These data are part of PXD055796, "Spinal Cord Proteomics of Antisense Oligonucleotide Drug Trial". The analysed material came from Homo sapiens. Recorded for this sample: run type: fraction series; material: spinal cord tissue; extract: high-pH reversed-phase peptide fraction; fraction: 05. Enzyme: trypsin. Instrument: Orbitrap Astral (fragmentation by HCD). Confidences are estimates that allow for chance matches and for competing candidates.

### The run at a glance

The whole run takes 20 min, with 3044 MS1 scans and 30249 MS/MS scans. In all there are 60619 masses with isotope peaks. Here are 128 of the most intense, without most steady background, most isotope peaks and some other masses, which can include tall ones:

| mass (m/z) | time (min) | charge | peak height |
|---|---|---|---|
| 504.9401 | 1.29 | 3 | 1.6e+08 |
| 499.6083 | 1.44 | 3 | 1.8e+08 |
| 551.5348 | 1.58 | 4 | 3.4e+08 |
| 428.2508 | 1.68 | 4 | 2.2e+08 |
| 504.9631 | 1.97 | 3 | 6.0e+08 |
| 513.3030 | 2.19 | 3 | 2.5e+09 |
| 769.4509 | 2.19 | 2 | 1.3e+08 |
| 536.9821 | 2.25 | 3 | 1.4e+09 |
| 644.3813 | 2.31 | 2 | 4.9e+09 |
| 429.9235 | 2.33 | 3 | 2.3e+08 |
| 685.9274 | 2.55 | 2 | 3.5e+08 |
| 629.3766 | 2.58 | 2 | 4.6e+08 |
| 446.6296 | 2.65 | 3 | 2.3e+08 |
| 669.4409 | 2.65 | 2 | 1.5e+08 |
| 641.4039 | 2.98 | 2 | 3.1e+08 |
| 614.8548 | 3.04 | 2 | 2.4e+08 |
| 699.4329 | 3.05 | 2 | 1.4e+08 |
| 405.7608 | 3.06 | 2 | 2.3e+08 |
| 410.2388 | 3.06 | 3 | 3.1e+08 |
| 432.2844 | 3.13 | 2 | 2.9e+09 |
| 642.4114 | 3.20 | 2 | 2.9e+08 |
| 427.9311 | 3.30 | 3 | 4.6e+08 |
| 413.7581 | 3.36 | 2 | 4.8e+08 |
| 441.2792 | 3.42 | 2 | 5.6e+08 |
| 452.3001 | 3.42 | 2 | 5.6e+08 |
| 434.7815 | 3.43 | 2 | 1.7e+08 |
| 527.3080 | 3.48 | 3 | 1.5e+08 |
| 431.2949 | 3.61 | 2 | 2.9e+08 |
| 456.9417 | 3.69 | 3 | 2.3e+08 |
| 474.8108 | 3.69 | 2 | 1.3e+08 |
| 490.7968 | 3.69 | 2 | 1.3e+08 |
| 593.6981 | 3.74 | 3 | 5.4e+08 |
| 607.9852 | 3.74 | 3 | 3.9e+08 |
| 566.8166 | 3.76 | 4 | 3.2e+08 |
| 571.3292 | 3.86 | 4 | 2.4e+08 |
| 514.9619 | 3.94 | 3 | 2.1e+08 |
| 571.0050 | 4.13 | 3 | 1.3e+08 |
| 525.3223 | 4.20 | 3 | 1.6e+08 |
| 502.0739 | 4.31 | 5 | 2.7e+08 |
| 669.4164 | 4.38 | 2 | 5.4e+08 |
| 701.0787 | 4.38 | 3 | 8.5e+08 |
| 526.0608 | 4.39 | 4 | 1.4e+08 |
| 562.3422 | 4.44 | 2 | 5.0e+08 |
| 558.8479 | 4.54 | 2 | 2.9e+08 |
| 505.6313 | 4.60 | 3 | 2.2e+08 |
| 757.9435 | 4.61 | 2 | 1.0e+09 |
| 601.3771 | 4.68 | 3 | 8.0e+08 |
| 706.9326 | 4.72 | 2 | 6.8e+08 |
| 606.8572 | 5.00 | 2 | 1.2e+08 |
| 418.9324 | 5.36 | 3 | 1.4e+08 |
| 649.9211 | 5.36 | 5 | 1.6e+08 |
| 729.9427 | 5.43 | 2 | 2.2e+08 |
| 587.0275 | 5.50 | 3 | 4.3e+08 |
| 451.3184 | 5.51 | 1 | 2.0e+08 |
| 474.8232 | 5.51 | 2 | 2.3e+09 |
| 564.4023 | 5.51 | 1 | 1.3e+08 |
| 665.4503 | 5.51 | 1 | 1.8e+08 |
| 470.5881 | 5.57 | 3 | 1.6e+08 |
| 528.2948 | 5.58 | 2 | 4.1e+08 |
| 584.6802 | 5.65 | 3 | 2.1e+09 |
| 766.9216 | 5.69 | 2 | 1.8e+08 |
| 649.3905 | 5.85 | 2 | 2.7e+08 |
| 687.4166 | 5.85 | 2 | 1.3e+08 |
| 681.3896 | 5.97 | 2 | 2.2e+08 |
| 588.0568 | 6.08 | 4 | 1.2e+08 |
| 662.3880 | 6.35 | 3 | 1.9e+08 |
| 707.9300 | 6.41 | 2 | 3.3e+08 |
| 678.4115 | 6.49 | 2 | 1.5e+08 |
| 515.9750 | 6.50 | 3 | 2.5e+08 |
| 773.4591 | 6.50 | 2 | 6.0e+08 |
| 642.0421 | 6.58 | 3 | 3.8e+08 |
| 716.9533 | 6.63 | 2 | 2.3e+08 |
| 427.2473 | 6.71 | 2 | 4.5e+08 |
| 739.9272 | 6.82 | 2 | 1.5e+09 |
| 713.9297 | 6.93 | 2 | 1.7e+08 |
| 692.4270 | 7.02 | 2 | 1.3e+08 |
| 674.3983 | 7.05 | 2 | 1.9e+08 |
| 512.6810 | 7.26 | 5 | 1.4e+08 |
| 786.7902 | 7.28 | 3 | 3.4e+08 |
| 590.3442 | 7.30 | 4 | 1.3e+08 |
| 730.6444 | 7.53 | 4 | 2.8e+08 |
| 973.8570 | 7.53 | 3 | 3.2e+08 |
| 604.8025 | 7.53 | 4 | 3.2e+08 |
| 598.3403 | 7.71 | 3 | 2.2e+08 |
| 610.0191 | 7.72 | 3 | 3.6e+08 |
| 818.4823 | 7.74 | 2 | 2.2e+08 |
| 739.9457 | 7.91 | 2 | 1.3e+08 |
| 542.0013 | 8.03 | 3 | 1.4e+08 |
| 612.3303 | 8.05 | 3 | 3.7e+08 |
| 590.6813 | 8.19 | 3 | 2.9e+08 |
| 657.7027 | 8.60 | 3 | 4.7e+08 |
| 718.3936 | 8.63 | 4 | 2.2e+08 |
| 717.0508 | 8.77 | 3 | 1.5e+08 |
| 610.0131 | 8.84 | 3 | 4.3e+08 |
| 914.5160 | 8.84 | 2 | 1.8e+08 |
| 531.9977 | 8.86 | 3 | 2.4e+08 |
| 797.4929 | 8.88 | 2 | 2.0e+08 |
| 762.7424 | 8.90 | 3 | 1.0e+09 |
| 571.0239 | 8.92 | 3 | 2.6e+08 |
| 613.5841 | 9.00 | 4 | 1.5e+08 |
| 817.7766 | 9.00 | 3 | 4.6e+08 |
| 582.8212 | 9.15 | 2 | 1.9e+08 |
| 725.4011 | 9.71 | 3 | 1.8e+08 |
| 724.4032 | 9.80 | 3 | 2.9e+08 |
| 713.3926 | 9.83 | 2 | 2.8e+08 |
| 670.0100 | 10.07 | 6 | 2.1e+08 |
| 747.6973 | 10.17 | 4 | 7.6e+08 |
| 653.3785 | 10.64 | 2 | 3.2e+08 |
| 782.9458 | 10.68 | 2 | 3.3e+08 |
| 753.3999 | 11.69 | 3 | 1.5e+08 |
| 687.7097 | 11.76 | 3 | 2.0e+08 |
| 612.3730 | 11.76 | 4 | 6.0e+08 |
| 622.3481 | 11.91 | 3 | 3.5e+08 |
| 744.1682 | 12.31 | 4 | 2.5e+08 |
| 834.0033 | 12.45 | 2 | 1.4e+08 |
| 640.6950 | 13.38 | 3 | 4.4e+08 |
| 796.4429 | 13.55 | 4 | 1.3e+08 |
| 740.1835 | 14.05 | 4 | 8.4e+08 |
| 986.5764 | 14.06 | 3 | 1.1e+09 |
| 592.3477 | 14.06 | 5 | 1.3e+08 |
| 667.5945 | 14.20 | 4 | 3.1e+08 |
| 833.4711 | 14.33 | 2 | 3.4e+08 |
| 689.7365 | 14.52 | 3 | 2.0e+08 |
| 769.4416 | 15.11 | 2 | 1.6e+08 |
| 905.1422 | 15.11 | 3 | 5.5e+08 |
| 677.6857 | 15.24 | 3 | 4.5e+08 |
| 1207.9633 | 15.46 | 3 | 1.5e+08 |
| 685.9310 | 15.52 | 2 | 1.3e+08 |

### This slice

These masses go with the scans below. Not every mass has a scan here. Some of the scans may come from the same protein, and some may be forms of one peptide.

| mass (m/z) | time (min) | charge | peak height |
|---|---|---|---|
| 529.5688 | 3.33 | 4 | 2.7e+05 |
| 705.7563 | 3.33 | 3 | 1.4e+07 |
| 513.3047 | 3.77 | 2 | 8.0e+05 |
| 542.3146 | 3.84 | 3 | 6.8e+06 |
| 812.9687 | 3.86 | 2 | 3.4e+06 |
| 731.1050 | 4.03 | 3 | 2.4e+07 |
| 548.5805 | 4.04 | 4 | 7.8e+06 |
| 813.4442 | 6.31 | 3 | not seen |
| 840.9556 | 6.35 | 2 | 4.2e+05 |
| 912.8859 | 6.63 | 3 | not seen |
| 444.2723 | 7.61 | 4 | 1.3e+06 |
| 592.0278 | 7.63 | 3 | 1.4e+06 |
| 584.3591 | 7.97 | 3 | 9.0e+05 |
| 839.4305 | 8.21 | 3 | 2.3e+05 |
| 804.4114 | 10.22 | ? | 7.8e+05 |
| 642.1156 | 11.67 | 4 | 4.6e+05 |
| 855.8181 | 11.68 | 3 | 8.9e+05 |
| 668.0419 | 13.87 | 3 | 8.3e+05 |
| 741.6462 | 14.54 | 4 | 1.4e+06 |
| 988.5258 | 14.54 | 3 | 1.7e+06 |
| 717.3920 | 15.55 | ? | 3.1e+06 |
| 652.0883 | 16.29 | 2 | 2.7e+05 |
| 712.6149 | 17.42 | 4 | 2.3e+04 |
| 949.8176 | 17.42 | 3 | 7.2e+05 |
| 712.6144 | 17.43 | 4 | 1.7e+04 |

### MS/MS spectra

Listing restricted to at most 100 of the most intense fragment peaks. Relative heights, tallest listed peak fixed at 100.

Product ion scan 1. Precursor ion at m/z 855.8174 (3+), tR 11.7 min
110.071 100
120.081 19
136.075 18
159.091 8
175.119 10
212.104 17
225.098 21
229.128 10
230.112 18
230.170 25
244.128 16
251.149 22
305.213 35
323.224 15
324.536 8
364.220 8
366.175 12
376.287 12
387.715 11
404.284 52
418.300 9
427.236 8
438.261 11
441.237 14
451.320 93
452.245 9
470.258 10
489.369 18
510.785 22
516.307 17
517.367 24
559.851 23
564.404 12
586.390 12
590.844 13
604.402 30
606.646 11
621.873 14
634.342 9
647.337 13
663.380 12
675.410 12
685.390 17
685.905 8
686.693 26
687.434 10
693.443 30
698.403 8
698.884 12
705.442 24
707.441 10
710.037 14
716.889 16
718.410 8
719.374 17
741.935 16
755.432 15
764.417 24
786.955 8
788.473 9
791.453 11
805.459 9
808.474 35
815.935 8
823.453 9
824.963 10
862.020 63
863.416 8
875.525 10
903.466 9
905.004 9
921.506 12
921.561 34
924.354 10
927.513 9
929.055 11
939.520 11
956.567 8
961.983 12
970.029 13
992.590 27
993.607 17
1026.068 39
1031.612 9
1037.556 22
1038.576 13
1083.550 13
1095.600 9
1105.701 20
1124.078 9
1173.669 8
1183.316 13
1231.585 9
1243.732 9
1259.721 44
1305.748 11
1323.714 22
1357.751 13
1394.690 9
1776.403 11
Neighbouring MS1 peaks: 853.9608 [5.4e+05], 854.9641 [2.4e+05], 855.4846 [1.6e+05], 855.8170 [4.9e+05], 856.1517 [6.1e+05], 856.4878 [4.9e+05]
Ion assignments: 110.07 is immonium H; 244.13 is internal SVG; 305.21 is whole tag; 366.18 is internal IDH; 376.29 is a1; 404.28 is b1; 451.32 is y1; 489.37 is a2; 517.37 is b2; 564.40 is y2; 586.39 is b3-H2O; 604.40 is b3; 621.87 is y8^2+; 687.43 is b4-H2O; 693.44 is y3; 705.44 is b4; 755.43 is y11-H2O^2+; 791.45 is y4-NH3; 805.46 is y12-NH3^2+; 808.47 is y4; 921.51 is b6-H2O; 921.56 is y5; 939.52 is b6; 992.59 is y6; 1031.61 is b8-CH4SO; 1038.58 is b7; 1095.60 is b8; 1259.72 is b10-CH4SO; 1323.71 is b10; 1357.75 is y9
Ranked matches:
1. [+304.2071]-VISTM[+15.9949]SVGIDHLALDEIK[+304.2071] [confident]

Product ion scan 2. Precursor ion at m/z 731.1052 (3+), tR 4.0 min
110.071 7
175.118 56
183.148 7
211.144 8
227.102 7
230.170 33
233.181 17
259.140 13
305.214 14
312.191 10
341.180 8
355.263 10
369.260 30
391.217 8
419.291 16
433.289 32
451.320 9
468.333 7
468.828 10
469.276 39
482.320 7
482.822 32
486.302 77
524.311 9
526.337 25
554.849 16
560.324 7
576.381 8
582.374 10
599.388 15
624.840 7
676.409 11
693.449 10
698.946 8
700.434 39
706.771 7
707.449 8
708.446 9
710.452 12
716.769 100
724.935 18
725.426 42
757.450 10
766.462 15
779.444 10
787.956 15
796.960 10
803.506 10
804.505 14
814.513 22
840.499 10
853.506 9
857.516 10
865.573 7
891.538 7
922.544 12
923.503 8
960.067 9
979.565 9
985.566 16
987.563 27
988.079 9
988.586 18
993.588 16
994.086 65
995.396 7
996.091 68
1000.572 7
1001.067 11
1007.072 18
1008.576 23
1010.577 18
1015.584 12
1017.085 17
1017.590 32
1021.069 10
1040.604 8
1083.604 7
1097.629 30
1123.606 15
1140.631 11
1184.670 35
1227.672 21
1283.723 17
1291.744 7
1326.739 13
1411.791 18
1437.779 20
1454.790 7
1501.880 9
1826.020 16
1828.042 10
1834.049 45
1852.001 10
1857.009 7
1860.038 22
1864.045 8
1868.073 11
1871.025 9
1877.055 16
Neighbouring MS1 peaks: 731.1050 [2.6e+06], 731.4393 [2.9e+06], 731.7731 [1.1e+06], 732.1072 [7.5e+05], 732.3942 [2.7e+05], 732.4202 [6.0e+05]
Ion assignments: 175.12 is y1; 259.14 is y2-NH3; 305.21 is whole tag; 312.19 is internal TIP; 341.18 is internal VSGP; 369.26 is b1^2+; 433.29 is b2^2+; 469.28 is y4-NH3; 482.82 is b3^2+; 486.30 is y4; 526.34 is b4^2+; 554.85 is b5^2+; 599.39 is y5; 700.43 is y6; 725.43 is prec-NH3^3+; 787.96 is b9-H2O^2+; 796.96 is b9^2+; 840.50 is y7-NH3; 853.51 is b10^2+; 857.52 is y7; 865.57 is b2; 1000.57 is b13-NH3^2+; 1001.07 is b13-NH3^2+ 13C; 1083.60 is y9; 1123.61 is y10-NH3; 1140.63 is y10; 1227.67 is y11; 1326.74 is y12; 1437.78 is y13-NH3; 1454.79 is y13
Ranked matches:
1. [+304.2071]-K[+304.2071]QVSGPER[+0.9840]TIPITR [fairly confident]

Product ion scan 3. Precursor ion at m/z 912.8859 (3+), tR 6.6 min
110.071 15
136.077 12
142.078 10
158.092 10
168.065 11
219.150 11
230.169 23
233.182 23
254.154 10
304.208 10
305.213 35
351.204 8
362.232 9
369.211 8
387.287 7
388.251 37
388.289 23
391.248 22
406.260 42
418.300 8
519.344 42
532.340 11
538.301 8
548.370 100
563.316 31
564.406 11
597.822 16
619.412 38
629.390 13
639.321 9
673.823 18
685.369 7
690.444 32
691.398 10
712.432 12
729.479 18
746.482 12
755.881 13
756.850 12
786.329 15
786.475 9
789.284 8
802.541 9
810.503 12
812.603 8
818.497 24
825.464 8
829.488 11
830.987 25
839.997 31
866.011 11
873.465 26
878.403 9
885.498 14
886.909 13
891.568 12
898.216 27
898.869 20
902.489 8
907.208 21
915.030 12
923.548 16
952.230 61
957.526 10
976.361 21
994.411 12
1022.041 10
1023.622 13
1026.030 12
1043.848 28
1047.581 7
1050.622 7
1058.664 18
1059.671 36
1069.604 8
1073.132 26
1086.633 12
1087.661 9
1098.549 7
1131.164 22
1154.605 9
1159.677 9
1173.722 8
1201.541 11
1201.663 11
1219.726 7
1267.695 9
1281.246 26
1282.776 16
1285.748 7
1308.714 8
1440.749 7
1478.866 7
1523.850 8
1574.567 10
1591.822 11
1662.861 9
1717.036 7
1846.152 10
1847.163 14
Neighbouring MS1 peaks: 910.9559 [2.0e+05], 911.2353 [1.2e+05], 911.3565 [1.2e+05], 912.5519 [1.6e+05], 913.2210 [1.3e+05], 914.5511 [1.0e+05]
Ion assignments: 305.21 is whole tag; 406.26 is b1; 519.34 is b2; 548.37 is y2; 619.41 is y3; 690.44 is y4; 729.48 is b4; 810.50 is y10^2+; 866.01 is y11-H2O^2+
Ranked matches:
1. [+304.2071]-TIPITREEK[+304.2071]PAVTAAPK[+304.2071] picked at isotope +2 [fairly confident]

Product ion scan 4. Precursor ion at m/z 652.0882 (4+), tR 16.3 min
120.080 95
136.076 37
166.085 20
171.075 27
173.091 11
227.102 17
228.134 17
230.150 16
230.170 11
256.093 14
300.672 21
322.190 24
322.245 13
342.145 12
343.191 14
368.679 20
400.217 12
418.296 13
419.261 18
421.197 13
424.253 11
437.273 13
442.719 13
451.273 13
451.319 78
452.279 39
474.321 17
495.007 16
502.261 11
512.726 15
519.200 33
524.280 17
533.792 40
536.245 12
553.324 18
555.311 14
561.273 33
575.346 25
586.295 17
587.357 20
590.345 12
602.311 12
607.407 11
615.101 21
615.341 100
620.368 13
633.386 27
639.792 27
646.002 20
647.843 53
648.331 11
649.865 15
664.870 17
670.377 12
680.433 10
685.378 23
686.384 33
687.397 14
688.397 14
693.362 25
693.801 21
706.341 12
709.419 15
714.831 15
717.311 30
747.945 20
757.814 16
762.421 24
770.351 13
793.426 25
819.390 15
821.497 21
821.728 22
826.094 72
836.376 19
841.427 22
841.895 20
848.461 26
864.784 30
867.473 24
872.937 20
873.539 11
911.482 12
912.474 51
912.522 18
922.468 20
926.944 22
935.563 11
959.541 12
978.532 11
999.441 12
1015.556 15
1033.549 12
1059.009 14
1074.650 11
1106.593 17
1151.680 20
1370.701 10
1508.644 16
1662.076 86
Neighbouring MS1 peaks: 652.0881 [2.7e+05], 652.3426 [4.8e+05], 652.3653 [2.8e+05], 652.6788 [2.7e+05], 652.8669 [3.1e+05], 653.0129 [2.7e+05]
Ion assignments: none made
Ranked matches: none found

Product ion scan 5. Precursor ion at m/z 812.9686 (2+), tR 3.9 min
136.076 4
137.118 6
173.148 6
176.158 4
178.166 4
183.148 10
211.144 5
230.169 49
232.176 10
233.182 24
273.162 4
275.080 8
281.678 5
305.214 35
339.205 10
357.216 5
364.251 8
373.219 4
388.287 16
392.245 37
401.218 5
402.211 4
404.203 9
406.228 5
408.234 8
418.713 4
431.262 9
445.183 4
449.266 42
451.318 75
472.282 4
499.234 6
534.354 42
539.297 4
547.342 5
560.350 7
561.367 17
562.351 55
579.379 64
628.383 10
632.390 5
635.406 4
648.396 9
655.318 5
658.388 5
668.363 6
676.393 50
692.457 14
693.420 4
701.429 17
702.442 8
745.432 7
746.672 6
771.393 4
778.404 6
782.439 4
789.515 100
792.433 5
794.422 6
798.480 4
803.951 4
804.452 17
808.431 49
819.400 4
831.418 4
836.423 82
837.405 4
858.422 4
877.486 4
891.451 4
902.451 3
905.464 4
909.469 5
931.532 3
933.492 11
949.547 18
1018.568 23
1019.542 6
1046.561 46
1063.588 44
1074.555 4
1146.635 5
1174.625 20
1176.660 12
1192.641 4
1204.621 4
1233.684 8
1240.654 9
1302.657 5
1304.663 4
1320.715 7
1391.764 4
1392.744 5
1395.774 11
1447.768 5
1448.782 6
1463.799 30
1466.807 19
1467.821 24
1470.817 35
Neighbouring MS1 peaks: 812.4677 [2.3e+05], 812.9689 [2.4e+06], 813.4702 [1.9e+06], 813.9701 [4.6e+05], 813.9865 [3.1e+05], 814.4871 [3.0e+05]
Ion assignments: 183.15 is internal PI-CO; 211.14 is internal PI; 275.08 is internal NC[+57.0215]; 305.21 is whole tag; 364.25 is a1; 392.25 is b1; 431.26 is b2-H2O; 445.18 is internal GINC[+57.0215]; 449.27 is b2; 451.32 is y1; 499.23 is internal C[+57.0215]PIQ; 534.35 is a3; 561.37 is y2-H2O; 562.35 is b3; 579.38 is y2; 648.40 is a4; 658.39 is b4-H2O; 676.39 is b4; 692.46 is y3; 789.52 is y4; 803.95 is prec-H2O^2+; 804.45 is prec-NH3^2+; 808.43 is a5; 819.40 is b5-NH3; 836.42 is b5; 949.55 is y5; 1018.57 is a7; 1046.56 is b7; 1063.59 is y6; 1174.63 is b8; 1176.66 is y7; 1233.68 is y8
Ranked matches:
1. [+304.2071]-SGINC[+57.0215]PIQK[+304.2071] [confident]

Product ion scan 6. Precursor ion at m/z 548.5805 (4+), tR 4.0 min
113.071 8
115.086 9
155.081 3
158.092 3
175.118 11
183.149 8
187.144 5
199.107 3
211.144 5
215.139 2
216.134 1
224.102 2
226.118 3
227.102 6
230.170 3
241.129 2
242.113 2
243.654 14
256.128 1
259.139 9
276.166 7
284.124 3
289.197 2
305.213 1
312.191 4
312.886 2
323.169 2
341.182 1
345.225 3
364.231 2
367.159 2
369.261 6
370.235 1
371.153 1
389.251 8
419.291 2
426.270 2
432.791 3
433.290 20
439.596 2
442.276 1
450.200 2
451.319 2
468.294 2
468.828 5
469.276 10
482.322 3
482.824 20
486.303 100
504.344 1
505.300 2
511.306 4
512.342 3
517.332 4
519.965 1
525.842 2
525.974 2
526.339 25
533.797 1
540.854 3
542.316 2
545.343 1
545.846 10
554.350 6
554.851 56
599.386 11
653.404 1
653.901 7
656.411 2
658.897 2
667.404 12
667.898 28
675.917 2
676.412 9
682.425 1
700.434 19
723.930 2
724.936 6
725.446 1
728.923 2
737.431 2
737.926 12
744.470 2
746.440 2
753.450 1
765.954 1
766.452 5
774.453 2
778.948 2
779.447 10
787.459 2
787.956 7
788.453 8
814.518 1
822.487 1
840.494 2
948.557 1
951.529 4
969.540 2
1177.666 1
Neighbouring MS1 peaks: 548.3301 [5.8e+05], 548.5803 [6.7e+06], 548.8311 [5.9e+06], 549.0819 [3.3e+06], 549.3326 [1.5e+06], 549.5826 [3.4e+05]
Same neutral mass as scan 2, in a different charge state and at about the same time. Shared peaks include scan 2's b2^2+, b3^2+, b4^2+, b5^2+, y1, y4, y5 and y6.
Ion assignments: 155.08 is internal GP; 158.09 is y1-NH3; 175.12 is y1; 183.15 is internal IP-CO; 187.14 is internal TI-CO; 199.11 is internal PE-CO; 211.14 is internal IP; 215.14 is internal TI; 224.10 is internal SGP-H2O; 227.10 is internal PE; 242.11 is internal SGP; 243.65 is y4^2+; 259.14 is y2-NH3; 276.17 is y2; 284.12 is internal GPE; 305.21 is whole tag; 312.19 is internal TIP; 341.18 is internal VSGP; 369.26 is b1^2+; 371.15 is internal SGPE; 389.25 is y3; 433.29 is b2^2+; 468.29 is y4-H2O; 469.28 is y4-NH3; 482.82 is b3^2+; 486.30 is y4; 517.33 is b4-H2O^2+; 526.34 is b4^2+; 533.80 is y9-NH3^2+; 545.85 is b5-H2O^2+; 554.85 is b5^2+; 599.39 is y5; 658.90 is b7-H2O^2+; 667.90 is b7^2+; 682.43 is y6-H2O; 700.43 is y6; 737.43 is b8-H2O^2+; 737.93 is b8-NH3^2+; 746.44 is b8^2+; 787.96 is b9-H2O^2+; 788.45 is b9-NH3^2+; 840.49 is y7-NH3; 969.54 is y8-NH3
Ranked matches:
1. [+304.2071]-K[+304.2071]QVSGPER[+0.9840]TIPITR [fairly confident]

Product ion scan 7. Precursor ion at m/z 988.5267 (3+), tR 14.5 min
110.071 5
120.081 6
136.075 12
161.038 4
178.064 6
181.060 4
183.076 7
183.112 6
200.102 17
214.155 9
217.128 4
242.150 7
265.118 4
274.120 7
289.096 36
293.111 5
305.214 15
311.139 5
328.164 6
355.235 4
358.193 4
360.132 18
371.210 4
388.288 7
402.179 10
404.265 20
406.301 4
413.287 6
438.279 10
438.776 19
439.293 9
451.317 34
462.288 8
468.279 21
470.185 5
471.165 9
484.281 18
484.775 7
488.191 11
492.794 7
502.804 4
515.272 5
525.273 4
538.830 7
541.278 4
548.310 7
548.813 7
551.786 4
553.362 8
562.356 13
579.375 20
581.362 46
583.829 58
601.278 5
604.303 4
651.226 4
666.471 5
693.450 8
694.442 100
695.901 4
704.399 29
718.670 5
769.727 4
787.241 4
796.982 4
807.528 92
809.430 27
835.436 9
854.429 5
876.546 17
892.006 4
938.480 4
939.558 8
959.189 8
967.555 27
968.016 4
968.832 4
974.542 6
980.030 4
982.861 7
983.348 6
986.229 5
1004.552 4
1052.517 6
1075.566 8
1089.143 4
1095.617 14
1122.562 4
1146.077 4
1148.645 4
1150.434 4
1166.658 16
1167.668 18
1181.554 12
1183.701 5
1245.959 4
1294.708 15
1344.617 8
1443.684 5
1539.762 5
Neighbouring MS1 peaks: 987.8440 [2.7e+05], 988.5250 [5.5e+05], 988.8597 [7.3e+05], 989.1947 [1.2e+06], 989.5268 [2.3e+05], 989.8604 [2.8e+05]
Ion assignments: 136.08 is immonium Y; 200.10 is internal QA; 214.16 is internal QL-CO; 242.15 is internal QL; 265.12 is internal YE-CO; 274.12 is internal LC[+57.0215]; 289.10 is internal C[+57.0215]Q; 293.11 is internal YE; 305.21 is whole tag; 355.24 is internal QLL; 360.13 is internal C[+57.0215]QA; 402.18 is internal LC[+57.0215]Q; 451.32 is y1; 468.28 is b1; 488.19 is internal C[+57.0215]QAQ; 553.36 is a2; 562.36 is y2-NH3; 579.38 is y2; 581.36 is b2; 694.44 is b3; 807.53 is b4; 809.43 is y4; 835.44 is y11^2+; 938.48 is y5; 939.56 is a5; 967.56 is b5; 982.86 is prec-NH3^3+; 1052.52 is y6; 1095.62 is b6; 1148.65 is b7-H2O; 1166.66 is b7; 1167.67 is b7 13C; 1181.55 is y7; 1294.71 is b8; 1344.62 is y8; 1443.68 is y9; 1539.76 is y10-NH3
Ranked matches:
1. [+304.2071]-YLLLC[+57.0215]QAQLLVYENEDDQK[+304.2071] [confident]

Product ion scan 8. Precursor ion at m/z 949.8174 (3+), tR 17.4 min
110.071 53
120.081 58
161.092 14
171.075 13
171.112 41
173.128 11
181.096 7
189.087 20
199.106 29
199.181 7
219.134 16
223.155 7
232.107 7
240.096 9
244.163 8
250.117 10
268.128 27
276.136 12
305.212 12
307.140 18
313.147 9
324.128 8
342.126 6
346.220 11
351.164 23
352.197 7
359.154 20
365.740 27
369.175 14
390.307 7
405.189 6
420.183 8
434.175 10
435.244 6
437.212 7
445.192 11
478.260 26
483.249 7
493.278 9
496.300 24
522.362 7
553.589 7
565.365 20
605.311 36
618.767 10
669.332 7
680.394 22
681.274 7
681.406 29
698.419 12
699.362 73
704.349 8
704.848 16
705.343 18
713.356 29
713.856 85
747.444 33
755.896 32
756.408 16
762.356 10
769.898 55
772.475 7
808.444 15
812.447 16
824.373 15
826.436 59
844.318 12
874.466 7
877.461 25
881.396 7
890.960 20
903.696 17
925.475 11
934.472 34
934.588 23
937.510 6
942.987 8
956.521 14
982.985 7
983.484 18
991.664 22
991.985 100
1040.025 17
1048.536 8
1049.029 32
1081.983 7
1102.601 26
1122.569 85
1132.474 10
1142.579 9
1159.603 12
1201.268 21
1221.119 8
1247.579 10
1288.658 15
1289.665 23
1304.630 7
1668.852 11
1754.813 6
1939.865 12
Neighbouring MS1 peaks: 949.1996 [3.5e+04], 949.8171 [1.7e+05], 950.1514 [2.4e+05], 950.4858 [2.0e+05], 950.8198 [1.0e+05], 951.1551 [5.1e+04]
Ion assignments: 110.07 is immonium H; 120.08 is immonium F; 219.13 is y2; 305.21 is whole tag; 324.13 is internal GEH; 390.31 is a1; 437.21 is internal GEHL; 445.19 is internal LESD; 493.28 is internal EHLL; 565.37 is b2; 605.31 is y6; 680.39 is b3; 704.35 is b9-H2O^2+; 704.85 is b9-NH3^2+; 713.36 is b9^2+; 769.90 is b10^2+; 808.44 is b4; 826.44 is b11^2+; 890.96 is b12^2+; 925.48 is b13-H2O^2+; 934.47 is b13^2+; 937.51 is b5-H2O; 982.99 is b14-H2O^2+; 983.48 is b14-NH3^2+; 991.99 is b14^2+; 1040.03 is b15-NH3^2+; 1048.54 is b15^2+; 1102.60 is b6; 1142.58 is b7-NH3; 1159.60 is b7; 1221.12 is b18^2+; 1288.66 is b8; 1289.67 is b8 13C
Ranked matches:
1. [+304.2071]-LFDQFFGEHLLESDLFPTSTSL [confident]

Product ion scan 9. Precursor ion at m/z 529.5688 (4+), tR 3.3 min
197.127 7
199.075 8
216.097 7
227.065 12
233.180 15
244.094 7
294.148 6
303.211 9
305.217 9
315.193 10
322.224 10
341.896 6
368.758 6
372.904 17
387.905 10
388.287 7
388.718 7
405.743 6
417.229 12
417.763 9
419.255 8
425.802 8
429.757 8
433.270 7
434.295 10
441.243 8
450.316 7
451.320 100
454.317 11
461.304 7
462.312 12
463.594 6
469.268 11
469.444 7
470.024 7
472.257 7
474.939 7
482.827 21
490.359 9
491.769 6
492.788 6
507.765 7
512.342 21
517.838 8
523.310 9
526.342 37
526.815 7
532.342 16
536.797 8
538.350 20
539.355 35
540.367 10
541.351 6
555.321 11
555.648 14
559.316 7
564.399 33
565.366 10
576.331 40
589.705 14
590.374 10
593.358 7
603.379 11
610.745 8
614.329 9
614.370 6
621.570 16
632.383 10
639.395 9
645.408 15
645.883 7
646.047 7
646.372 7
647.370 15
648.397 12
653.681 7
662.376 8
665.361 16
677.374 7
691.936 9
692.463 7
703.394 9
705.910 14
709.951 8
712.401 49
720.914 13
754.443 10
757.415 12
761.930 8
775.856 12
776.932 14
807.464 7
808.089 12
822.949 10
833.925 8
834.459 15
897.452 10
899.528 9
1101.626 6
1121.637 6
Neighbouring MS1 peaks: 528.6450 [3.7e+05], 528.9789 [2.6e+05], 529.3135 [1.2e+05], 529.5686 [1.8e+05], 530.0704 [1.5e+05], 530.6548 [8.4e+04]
Ion assignments: 305.22 is whole tag; 425.80 is b2^2+; 434.30 is y1-NH3; 451.32 is y1; 454.32 is b3^2+; 482.83 is b4^2+; 517.84 is b5-NH3^2+; 526.34 is b5^2+; 564.40 is y2; 590.37 is b6^2+; 645.88 is b7-H2O^2+; 646.37 is b7-NH3^2+; 692.46 is y3; 703.39 is b8-H2O^2+; 712.40 is b8^2+
Ranked matches:
1. [+304.2071]-K[+304.2071]LGGSQEDQIK[+304.2071] [confident]

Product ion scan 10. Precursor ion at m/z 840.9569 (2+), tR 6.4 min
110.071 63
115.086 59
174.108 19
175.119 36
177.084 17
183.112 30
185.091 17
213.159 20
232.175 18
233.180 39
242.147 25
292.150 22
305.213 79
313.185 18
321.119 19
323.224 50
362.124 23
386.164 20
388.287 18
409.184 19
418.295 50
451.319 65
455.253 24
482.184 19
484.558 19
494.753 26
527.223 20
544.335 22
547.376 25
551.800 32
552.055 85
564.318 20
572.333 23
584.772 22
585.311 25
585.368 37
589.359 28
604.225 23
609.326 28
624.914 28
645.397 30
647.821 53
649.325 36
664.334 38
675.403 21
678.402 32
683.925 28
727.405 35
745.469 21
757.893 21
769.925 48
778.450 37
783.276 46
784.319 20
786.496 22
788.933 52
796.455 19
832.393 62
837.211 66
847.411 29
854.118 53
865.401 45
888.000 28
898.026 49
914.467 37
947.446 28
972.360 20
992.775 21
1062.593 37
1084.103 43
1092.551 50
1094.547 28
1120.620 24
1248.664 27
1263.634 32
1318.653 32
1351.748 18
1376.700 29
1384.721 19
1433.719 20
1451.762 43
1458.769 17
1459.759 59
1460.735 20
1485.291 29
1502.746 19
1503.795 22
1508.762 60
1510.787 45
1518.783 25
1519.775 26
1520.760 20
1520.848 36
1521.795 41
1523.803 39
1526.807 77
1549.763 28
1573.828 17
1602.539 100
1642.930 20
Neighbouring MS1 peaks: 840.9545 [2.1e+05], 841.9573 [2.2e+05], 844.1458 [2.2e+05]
Ion assignments: 175.12 is y1; 305.21 is whole tag; 418.30 is b1; 572.33 is b3-NH3; 585.37 is y5; 589.36 is b3; 1092.55 is y9; 1263.63 is y11
Ranked matches:
1. [+304.2071]-LGNPYC[+57.0215]SPTLVR [doubtful]

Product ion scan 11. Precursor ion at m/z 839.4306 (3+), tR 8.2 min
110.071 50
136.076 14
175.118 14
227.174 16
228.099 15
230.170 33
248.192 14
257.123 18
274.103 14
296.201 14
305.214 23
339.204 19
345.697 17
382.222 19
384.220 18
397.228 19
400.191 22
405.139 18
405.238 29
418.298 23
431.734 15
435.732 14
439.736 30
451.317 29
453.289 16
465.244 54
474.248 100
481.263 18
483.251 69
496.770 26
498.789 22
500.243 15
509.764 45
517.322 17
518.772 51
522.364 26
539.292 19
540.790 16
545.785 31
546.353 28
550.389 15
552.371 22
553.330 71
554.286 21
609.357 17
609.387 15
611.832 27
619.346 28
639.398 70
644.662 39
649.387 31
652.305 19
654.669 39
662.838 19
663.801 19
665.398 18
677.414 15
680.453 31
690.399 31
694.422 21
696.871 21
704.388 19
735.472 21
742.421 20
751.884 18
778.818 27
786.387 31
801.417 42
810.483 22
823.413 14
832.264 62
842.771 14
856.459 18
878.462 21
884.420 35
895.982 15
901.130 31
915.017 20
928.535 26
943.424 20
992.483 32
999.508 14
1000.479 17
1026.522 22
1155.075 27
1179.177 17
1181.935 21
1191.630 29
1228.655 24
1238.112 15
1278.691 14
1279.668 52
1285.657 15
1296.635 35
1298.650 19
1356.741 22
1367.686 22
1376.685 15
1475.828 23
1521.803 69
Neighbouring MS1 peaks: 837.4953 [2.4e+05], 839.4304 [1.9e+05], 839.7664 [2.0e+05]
Ion assignments: 110.07 is immonium H; 136.08 is immonium Y; 175.12 is y1; 305.21 is whole tag; 345.70 is b3^2+; 400.19 is y4-H2O; 439.74 is b5^2+; 474.25 is b6-H2O^2+; 483.25 is b6^2+; 509.76 is b7-H2O^2+; 518.77 is b7^2+; 553.33 is b2; 554.29 is b8^2+; 690.40 is b3; 751.88 is b12-NH3^2+; 878.46 is b5; 884.42 is y8; 1296.64 is y12
Ranked matches:
1. [+304.2071]-TFHTSSAAIGNQLYVFGGGER [fairly confident]

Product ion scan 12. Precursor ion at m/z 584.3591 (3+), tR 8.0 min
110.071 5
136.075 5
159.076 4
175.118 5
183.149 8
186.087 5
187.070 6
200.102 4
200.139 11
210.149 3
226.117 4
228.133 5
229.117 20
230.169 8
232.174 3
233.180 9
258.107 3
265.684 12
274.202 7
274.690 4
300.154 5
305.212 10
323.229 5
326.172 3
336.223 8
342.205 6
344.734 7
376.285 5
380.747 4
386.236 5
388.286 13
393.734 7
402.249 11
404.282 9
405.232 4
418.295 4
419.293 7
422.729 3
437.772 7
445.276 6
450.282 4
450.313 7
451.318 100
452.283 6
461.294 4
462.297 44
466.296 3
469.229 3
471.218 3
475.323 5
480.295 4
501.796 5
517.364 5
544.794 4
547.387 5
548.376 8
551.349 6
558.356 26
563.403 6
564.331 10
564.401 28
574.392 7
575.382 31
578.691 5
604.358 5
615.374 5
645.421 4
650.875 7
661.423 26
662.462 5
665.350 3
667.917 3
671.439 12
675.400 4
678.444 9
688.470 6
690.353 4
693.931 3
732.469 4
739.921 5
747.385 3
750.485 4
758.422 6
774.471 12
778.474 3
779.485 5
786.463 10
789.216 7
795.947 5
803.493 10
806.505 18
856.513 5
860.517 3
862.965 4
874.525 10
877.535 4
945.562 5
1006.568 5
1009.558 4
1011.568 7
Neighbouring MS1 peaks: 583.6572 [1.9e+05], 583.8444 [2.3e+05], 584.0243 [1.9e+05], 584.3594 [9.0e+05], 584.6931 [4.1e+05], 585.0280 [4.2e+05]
Ion assignments: 159.08 is internal DA-CO; 186.09 is internal AN; 187.07 is internal DA; 200.10 is internal AAG; 200.14 is internal NL-CO; 228.13 is internal NL; 229.12 is internal LD; 258.11 is internal DAA; 300.15 is internal LDA; 305.21 is whole tag; 336.22 is b3-NH3^2+; 344.73 is b3^2+; 393.73 is b4-NH3^2+; 402.25 is b4^2+; 437.77 is b5^2+; 451.32 is y1; 462.30 is b1; 501.80 is b7^2+; 547.39 is a2; 558.36 is b2-NH3; 564.40 is y2; 575.38 is b2; 578.69 is prec-NH3^3+; 650.88 is b10^2+; 661.42 is y3-NH3; 671.44 is b3-NH3; 678.44 is y3; 688.47 is b3; 786.46 is b4-NH3; 803.49 is b4; 806.51 is y5; 856.51 is b5-H2O; 860.52 is y6-NH3; 874.53 is b5; 877.54 is y6; 945.56 is b6
Ranked matches:
1. [+304.2071]-R[+0.9840]ILDAAGANLK[+304.2071] [fairly confident]

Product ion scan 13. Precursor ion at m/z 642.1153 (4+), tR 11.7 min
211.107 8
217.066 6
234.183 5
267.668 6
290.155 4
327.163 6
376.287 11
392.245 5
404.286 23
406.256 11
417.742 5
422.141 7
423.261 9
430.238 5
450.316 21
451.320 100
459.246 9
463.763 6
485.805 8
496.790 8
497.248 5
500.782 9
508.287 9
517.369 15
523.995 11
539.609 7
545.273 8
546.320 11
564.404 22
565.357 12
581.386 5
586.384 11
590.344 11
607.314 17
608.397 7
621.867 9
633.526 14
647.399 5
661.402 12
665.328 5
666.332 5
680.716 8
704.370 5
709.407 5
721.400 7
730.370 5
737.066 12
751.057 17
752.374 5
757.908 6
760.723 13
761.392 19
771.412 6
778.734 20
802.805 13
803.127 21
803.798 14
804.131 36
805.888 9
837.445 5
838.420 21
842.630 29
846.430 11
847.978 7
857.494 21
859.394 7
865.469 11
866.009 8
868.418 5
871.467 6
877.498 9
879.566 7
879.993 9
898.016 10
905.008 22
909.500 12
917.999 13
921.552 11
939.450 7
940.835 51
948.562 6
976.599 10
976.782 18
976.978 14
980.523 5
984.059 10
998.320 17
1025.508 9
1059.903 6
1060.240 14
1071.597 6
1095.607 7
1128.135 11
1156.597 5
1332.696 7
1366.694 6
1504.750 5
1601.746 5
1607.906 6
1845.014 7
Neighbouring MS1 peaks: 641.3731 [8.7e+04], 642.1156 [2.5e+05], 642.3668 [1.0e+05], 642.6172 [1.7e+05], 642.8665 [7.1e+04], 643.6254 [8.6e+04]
The same neutral mass as scan 1, at another charge and at about the same time. Recurring here: that scan's b1, b2, b8, y1, y2, y5 and y8^2+.
Ion assignments: 376.29 is a1; 404.29 is b1; 451.32 is y1; 517.37 is b2; 564.40 is y2; 586.38 is b3-H2O; 621.87 is y8^2+; 721.40 is y17^3+; 857.49 is y13^2+; 921.55 is y5; 1095.61 is b8
Ranked matches:
1. [+304.2071]-VISTM[+15.9949]SVGIDHLALDEIK[+304.2071] [fairly confident]

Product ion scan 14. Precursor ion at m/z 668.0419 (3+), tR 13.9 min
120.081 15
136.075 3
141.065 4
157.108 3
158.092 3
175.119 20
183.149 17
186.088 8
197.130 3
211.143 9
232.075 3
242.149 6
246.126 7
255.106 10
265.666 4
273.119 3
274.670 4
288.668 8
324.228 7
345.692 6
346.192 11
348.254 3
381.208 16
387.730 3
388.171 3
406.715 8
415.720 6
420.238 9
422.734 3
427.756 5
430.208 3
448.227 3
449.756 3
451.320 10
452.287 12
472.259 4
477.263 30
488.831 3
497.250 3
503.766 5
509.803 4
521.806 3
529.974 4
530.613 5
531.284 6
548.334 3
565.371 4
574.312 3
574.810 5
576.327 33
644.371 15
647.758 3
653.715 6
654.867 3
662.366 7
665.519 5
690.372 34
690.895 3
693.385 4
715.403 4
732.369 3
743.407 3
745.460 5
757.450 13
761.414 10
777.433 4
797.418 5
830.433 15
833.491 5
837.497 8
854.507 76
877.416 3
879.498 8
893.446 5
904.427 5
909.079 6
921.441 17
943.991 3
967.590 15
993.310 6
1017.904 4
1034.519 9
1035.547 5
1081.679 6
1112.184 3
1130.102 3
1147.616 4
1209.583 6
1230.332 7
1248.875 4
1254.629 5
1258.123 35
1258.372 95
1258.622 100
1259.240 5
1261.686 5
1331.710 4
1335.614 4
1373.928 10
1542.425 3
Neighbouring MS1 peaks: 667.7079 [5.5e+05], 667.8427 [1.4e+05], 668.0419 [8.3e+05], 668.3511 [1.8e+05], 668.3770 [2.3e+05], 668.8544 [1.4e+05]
Ion assignments: 157.11 is y1-H2O; 158.09 is y1-NH3; 175.12 is y1; 273.12 is y2-NH3; 324.23 is internal ILP; 420.24 is b1; 427.76 is y7^2+; 452.29 is internal PLLQ; 477.26 is b2; 531.28 is y4; 548.33 is a3; 565.37 is internal PLLQI; 576.33 is b3; 644.37 is y5; 690.37 is b4; 743.41 is b5-H2O; 757.45 is y6; 761.41 is b5; 854.51 is y7; 893.45 is a6; 904.43 is b6-NH3; 921.44 is b6; 967.59 is y8; 1034.52 is b7; 1147.62 is b8
Ranked matches:
1. [+304.2071]-DGVNAC[+57.0215]ILPLLQIDR picked at isotope +1 [confident]

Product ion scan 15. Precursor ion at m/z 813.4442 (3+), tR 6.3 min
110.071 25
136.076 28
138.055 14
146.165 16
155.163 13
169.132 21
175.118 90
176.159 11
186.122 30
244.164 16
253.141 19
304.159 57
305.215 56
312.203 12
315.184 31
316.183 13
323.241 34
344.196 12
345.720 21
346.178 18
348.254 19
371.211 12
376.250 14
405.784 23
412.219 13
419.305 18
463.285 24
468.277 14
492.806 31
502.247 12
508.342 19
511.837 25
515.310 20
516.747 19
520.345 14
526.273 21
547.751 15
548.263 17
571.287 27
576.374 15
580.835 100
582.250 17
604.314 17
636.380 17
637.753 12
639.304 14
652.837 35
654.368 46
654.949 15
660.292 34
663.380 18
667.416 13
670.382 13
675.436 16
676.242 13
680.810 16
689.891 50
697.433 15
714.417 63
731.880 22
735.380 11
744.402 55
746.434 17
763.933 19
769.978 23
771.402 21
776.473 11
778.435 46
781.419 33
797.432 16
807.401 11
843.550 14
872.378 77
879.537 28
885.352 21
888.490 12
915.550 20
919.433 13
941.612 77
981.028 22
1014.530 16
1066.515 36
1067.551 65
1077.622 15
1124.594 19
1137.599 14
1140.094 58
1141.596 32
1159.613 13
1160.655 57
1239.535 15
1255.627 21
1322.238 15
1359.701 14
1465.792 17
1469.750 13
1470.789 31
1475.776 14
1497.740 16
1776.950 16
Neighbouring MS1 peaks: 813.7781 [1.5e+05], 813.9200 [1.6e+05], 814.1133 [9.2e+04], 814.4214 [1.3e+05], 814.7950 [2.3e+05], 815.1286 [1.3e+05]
Ion assignments: 175.12 is y1; 304.16 is y2; 305.22 is whole tag; 348.25 is a1; 376.25 is b1; 652.84 is y9^2+; 660.29 is y6; 663.38 is b4; 731.88 is y11^2+; 776.47 is b5; 781.42 is y12^2+; 872.38 is y8; 888.49 is y14^2+
Ranked matches:
1. [+304.2071]-AGVMLTVGTK[+304.2071]PDGSPDER [confident]

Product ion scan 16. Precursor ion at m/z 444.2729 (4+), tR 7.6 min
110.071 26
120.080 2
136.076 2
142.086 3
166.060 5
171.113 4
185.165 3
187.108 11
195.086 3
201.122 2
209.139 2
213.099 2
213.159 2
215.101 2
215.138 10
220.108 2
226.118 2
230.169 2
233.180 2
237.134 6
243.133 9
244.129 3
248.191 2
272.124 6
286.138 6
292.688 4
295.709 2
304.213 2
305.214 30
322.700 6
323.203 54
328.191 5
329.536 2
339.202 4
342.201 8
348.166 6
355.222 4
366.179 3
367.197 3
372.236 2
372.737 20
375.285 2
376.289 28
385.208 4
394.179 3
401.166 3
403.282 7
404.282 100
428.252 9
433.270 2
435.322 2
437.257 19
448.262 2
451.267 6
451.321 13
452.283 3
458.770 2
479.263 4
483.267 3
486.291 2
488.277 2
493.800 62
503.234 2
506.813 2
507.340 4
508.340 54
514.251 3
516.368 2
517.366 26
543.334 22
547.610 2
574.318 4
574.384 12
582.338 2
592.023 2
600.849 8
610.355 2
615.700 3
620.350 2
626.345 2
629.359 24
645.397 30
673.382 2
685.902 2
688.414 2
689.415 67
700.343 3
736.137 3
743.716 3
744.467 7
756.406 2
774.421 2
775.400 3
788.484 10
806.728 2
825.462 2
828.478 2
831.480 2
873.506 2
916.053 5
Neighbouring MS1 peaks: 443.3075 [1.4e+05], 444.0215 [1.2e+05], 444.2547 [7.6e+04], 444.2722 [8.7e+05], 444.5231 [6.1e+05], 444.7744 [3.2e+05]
Ion assignments: 110.07 is immonium H; 171.11 is internal LG; 185.17 is internal VI-CO; 187.11 is internal DV-CO; 195.09 is internal HG; 209.14 is internal VH-CO; 213.16 is internal VI; 215.10 is internal DV; 215.14 is internal IE-CO; 237.13 is internal VH; 243.13 is internal IE; 272.12 is internal GDV; 286.14 is internal LGD; 305.21 is whole tag; 323.20 is y3^2+; 329.54 is y6^3+; 342.20 is internal VIE; 348.17 is internal EVH-H2O; 366.18 is internal EVH; 372.74 is y4^2+; 376.29 is a1; 385.21 is internal LGDV; 404.28 is b1; 428.25 is y5-H2O^2+; 437.26 is y5^2+; 451.32 is y1; 479.26 is internal IEVH; 493.80 is y6^2+; 508.34 is y2; 517.37 is b2; 543.33 is y7^2+; 574.38 is b3; 592.02 is prec^3+; 600.85 is y8^2+; 620.35 is y9-H2O^2+; 629.36 is y9^2+; 645.40 is y3; 685.90 is y10^2+; 689.42 is b4; 744.47 is y4; 788.48 is b5; 873.51 is y5
Ranked matches:
1. [+304.2071]-VLGDVIEVHGK[+304.2071] [confident]

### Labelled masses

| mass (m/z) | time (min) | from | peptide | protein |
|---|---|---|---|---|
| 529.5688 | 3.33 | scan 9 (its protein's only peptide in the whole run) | [+304.2071]-K[+304.2071]LGGSQEDQIK[+304.2071] | TALDO1 (rests on one peptide) |
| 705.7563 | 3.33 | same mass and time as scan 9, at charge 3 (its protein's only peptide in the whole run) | [+304.2071]-K[+304.2071]LGGSQEDQIK[+304.2071] | TALDO1 (rests on one peptide) |
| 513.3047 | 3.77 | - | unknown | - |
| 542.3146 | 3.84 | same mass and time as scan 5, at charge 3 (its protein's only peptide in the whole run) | [+304.2071]-SGINC[+57.0215]PIQK[+304.2071] | NPC2 (rests on one peptide) |
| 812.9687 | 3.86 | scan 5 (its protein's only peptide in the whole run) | [+304.2071]-SGINC[+57.0215]PIQK[+304.2071] | NPC2 (rests on one peptide) |
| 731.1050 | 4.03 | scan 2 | [+304.2071]-K[+304.2071]QVSGPER[+0.9840]TIPITR | CRYAB |
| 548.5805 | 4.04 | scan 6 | [+304.2071]-K[+304.2071]QVSGPER[+0.9840]TIPITR | CRYAB |
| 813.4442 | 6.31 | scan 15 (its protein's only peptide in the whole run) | [+304.2071]-AGVMLTVGTK[+304.2071]PDGSPDER | TRPV2 (rests on one peptide) |
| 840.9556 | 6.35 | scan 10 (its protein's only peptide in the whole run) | [+304.2071]-LGNPYC[+57.0215]SPTLVR (only a guess) | SH2D5, if the peptide is right (rests on one peptide) |
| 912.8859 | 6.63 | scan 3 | [+304.2071]-TIPITREEK[+304.2071]PAVTAAPK[+304.2071] picked at isotope +2 | CRYAB |
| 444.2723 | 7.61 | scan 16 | [+304.2071]-VLGDVIEVHGK[+304.2071] | CRYAB |
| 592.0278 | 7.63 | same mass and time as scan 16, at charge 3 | [+304.2071]-VLGDVIEVHGK[+304.2071] | CRYAB |
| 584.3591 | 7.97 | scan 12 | [+304.2071]-R[+0.9840]ILDAAGANLK[+304.2071] | GRHPR |
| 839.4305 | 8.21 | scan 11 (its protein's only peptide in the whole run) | [+304.2071]-TFHTSSAAIGNQLYVFGGGER | RABEPK (rests on one peptide) |
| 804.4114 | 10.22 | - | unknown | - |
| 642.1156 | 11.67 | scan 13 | [+304.2071]-VISTM[+15.9949]SVGIDHLALDEIK[+304.2071] | GRHPR |
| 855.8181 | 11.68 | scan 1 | [+304.2071]-VISTM[+15.9949]SVGIDHLALDEIK[+304.2071] | GRHPR |
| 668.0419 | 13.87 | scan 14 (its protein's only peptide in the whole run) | [+304.2071]-DGVNAC[+57.0215]ILPLLQIDR picked at isotope +1 | TRPV2 (rests on one peptide) |
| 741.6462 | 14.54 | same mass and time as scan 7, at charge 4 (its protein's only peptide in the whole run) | [+304.2071]-YLLLC[+57.0215]QAQLLVYENEDDQK[+304.2071] | PLEKHO2 (rests on one peptide) |
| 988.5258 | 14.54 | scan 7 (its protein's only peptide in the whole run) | [+304.2071]-YLLLC[+57.0215]QAQLLVYENEDDQK[+304.2071] | PLEKHO2 (rests on one peptide) |
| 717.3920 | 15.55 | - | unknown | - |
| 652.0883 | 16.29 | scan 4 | unknown | - |
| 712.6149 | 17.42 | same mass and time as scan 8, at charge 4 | [+304.2071]-LFDQFFGEHLLESDLFPTSTSL | CRYAB |
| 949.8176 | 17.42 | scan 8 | [+304.2071]-LFDQFFGEHLLESDLFPTSTSL | CRYAB |
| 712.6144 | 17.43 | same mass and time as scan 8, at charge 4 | [+304.2071]-LFDQFFGEHLLESDLFPTSTSL | CRYAB |

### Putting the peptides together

- Scans 1, 12 and 13: 2 peptides of Glyoxylate reductase/hydroxypyruvate reductase (GRHPR, Q9UBQ7). These scans cover residues 66-94 of its 328 residues.
- Scans 2, 3, 6, 8 and 16: 4 peptides of Alpha-crystallin B chain (CRYAB, P02511). These scans cover residues 23-44, 93-103 and 150-174 of its 175 residues.
- Scans 14 and 15: 2 peptides of Transient receptor potential cation channel subfamily V member 2 (TRPV2, Q9Y5S1). These scans cover residues 129-143 and 684-701 of its 764 residues.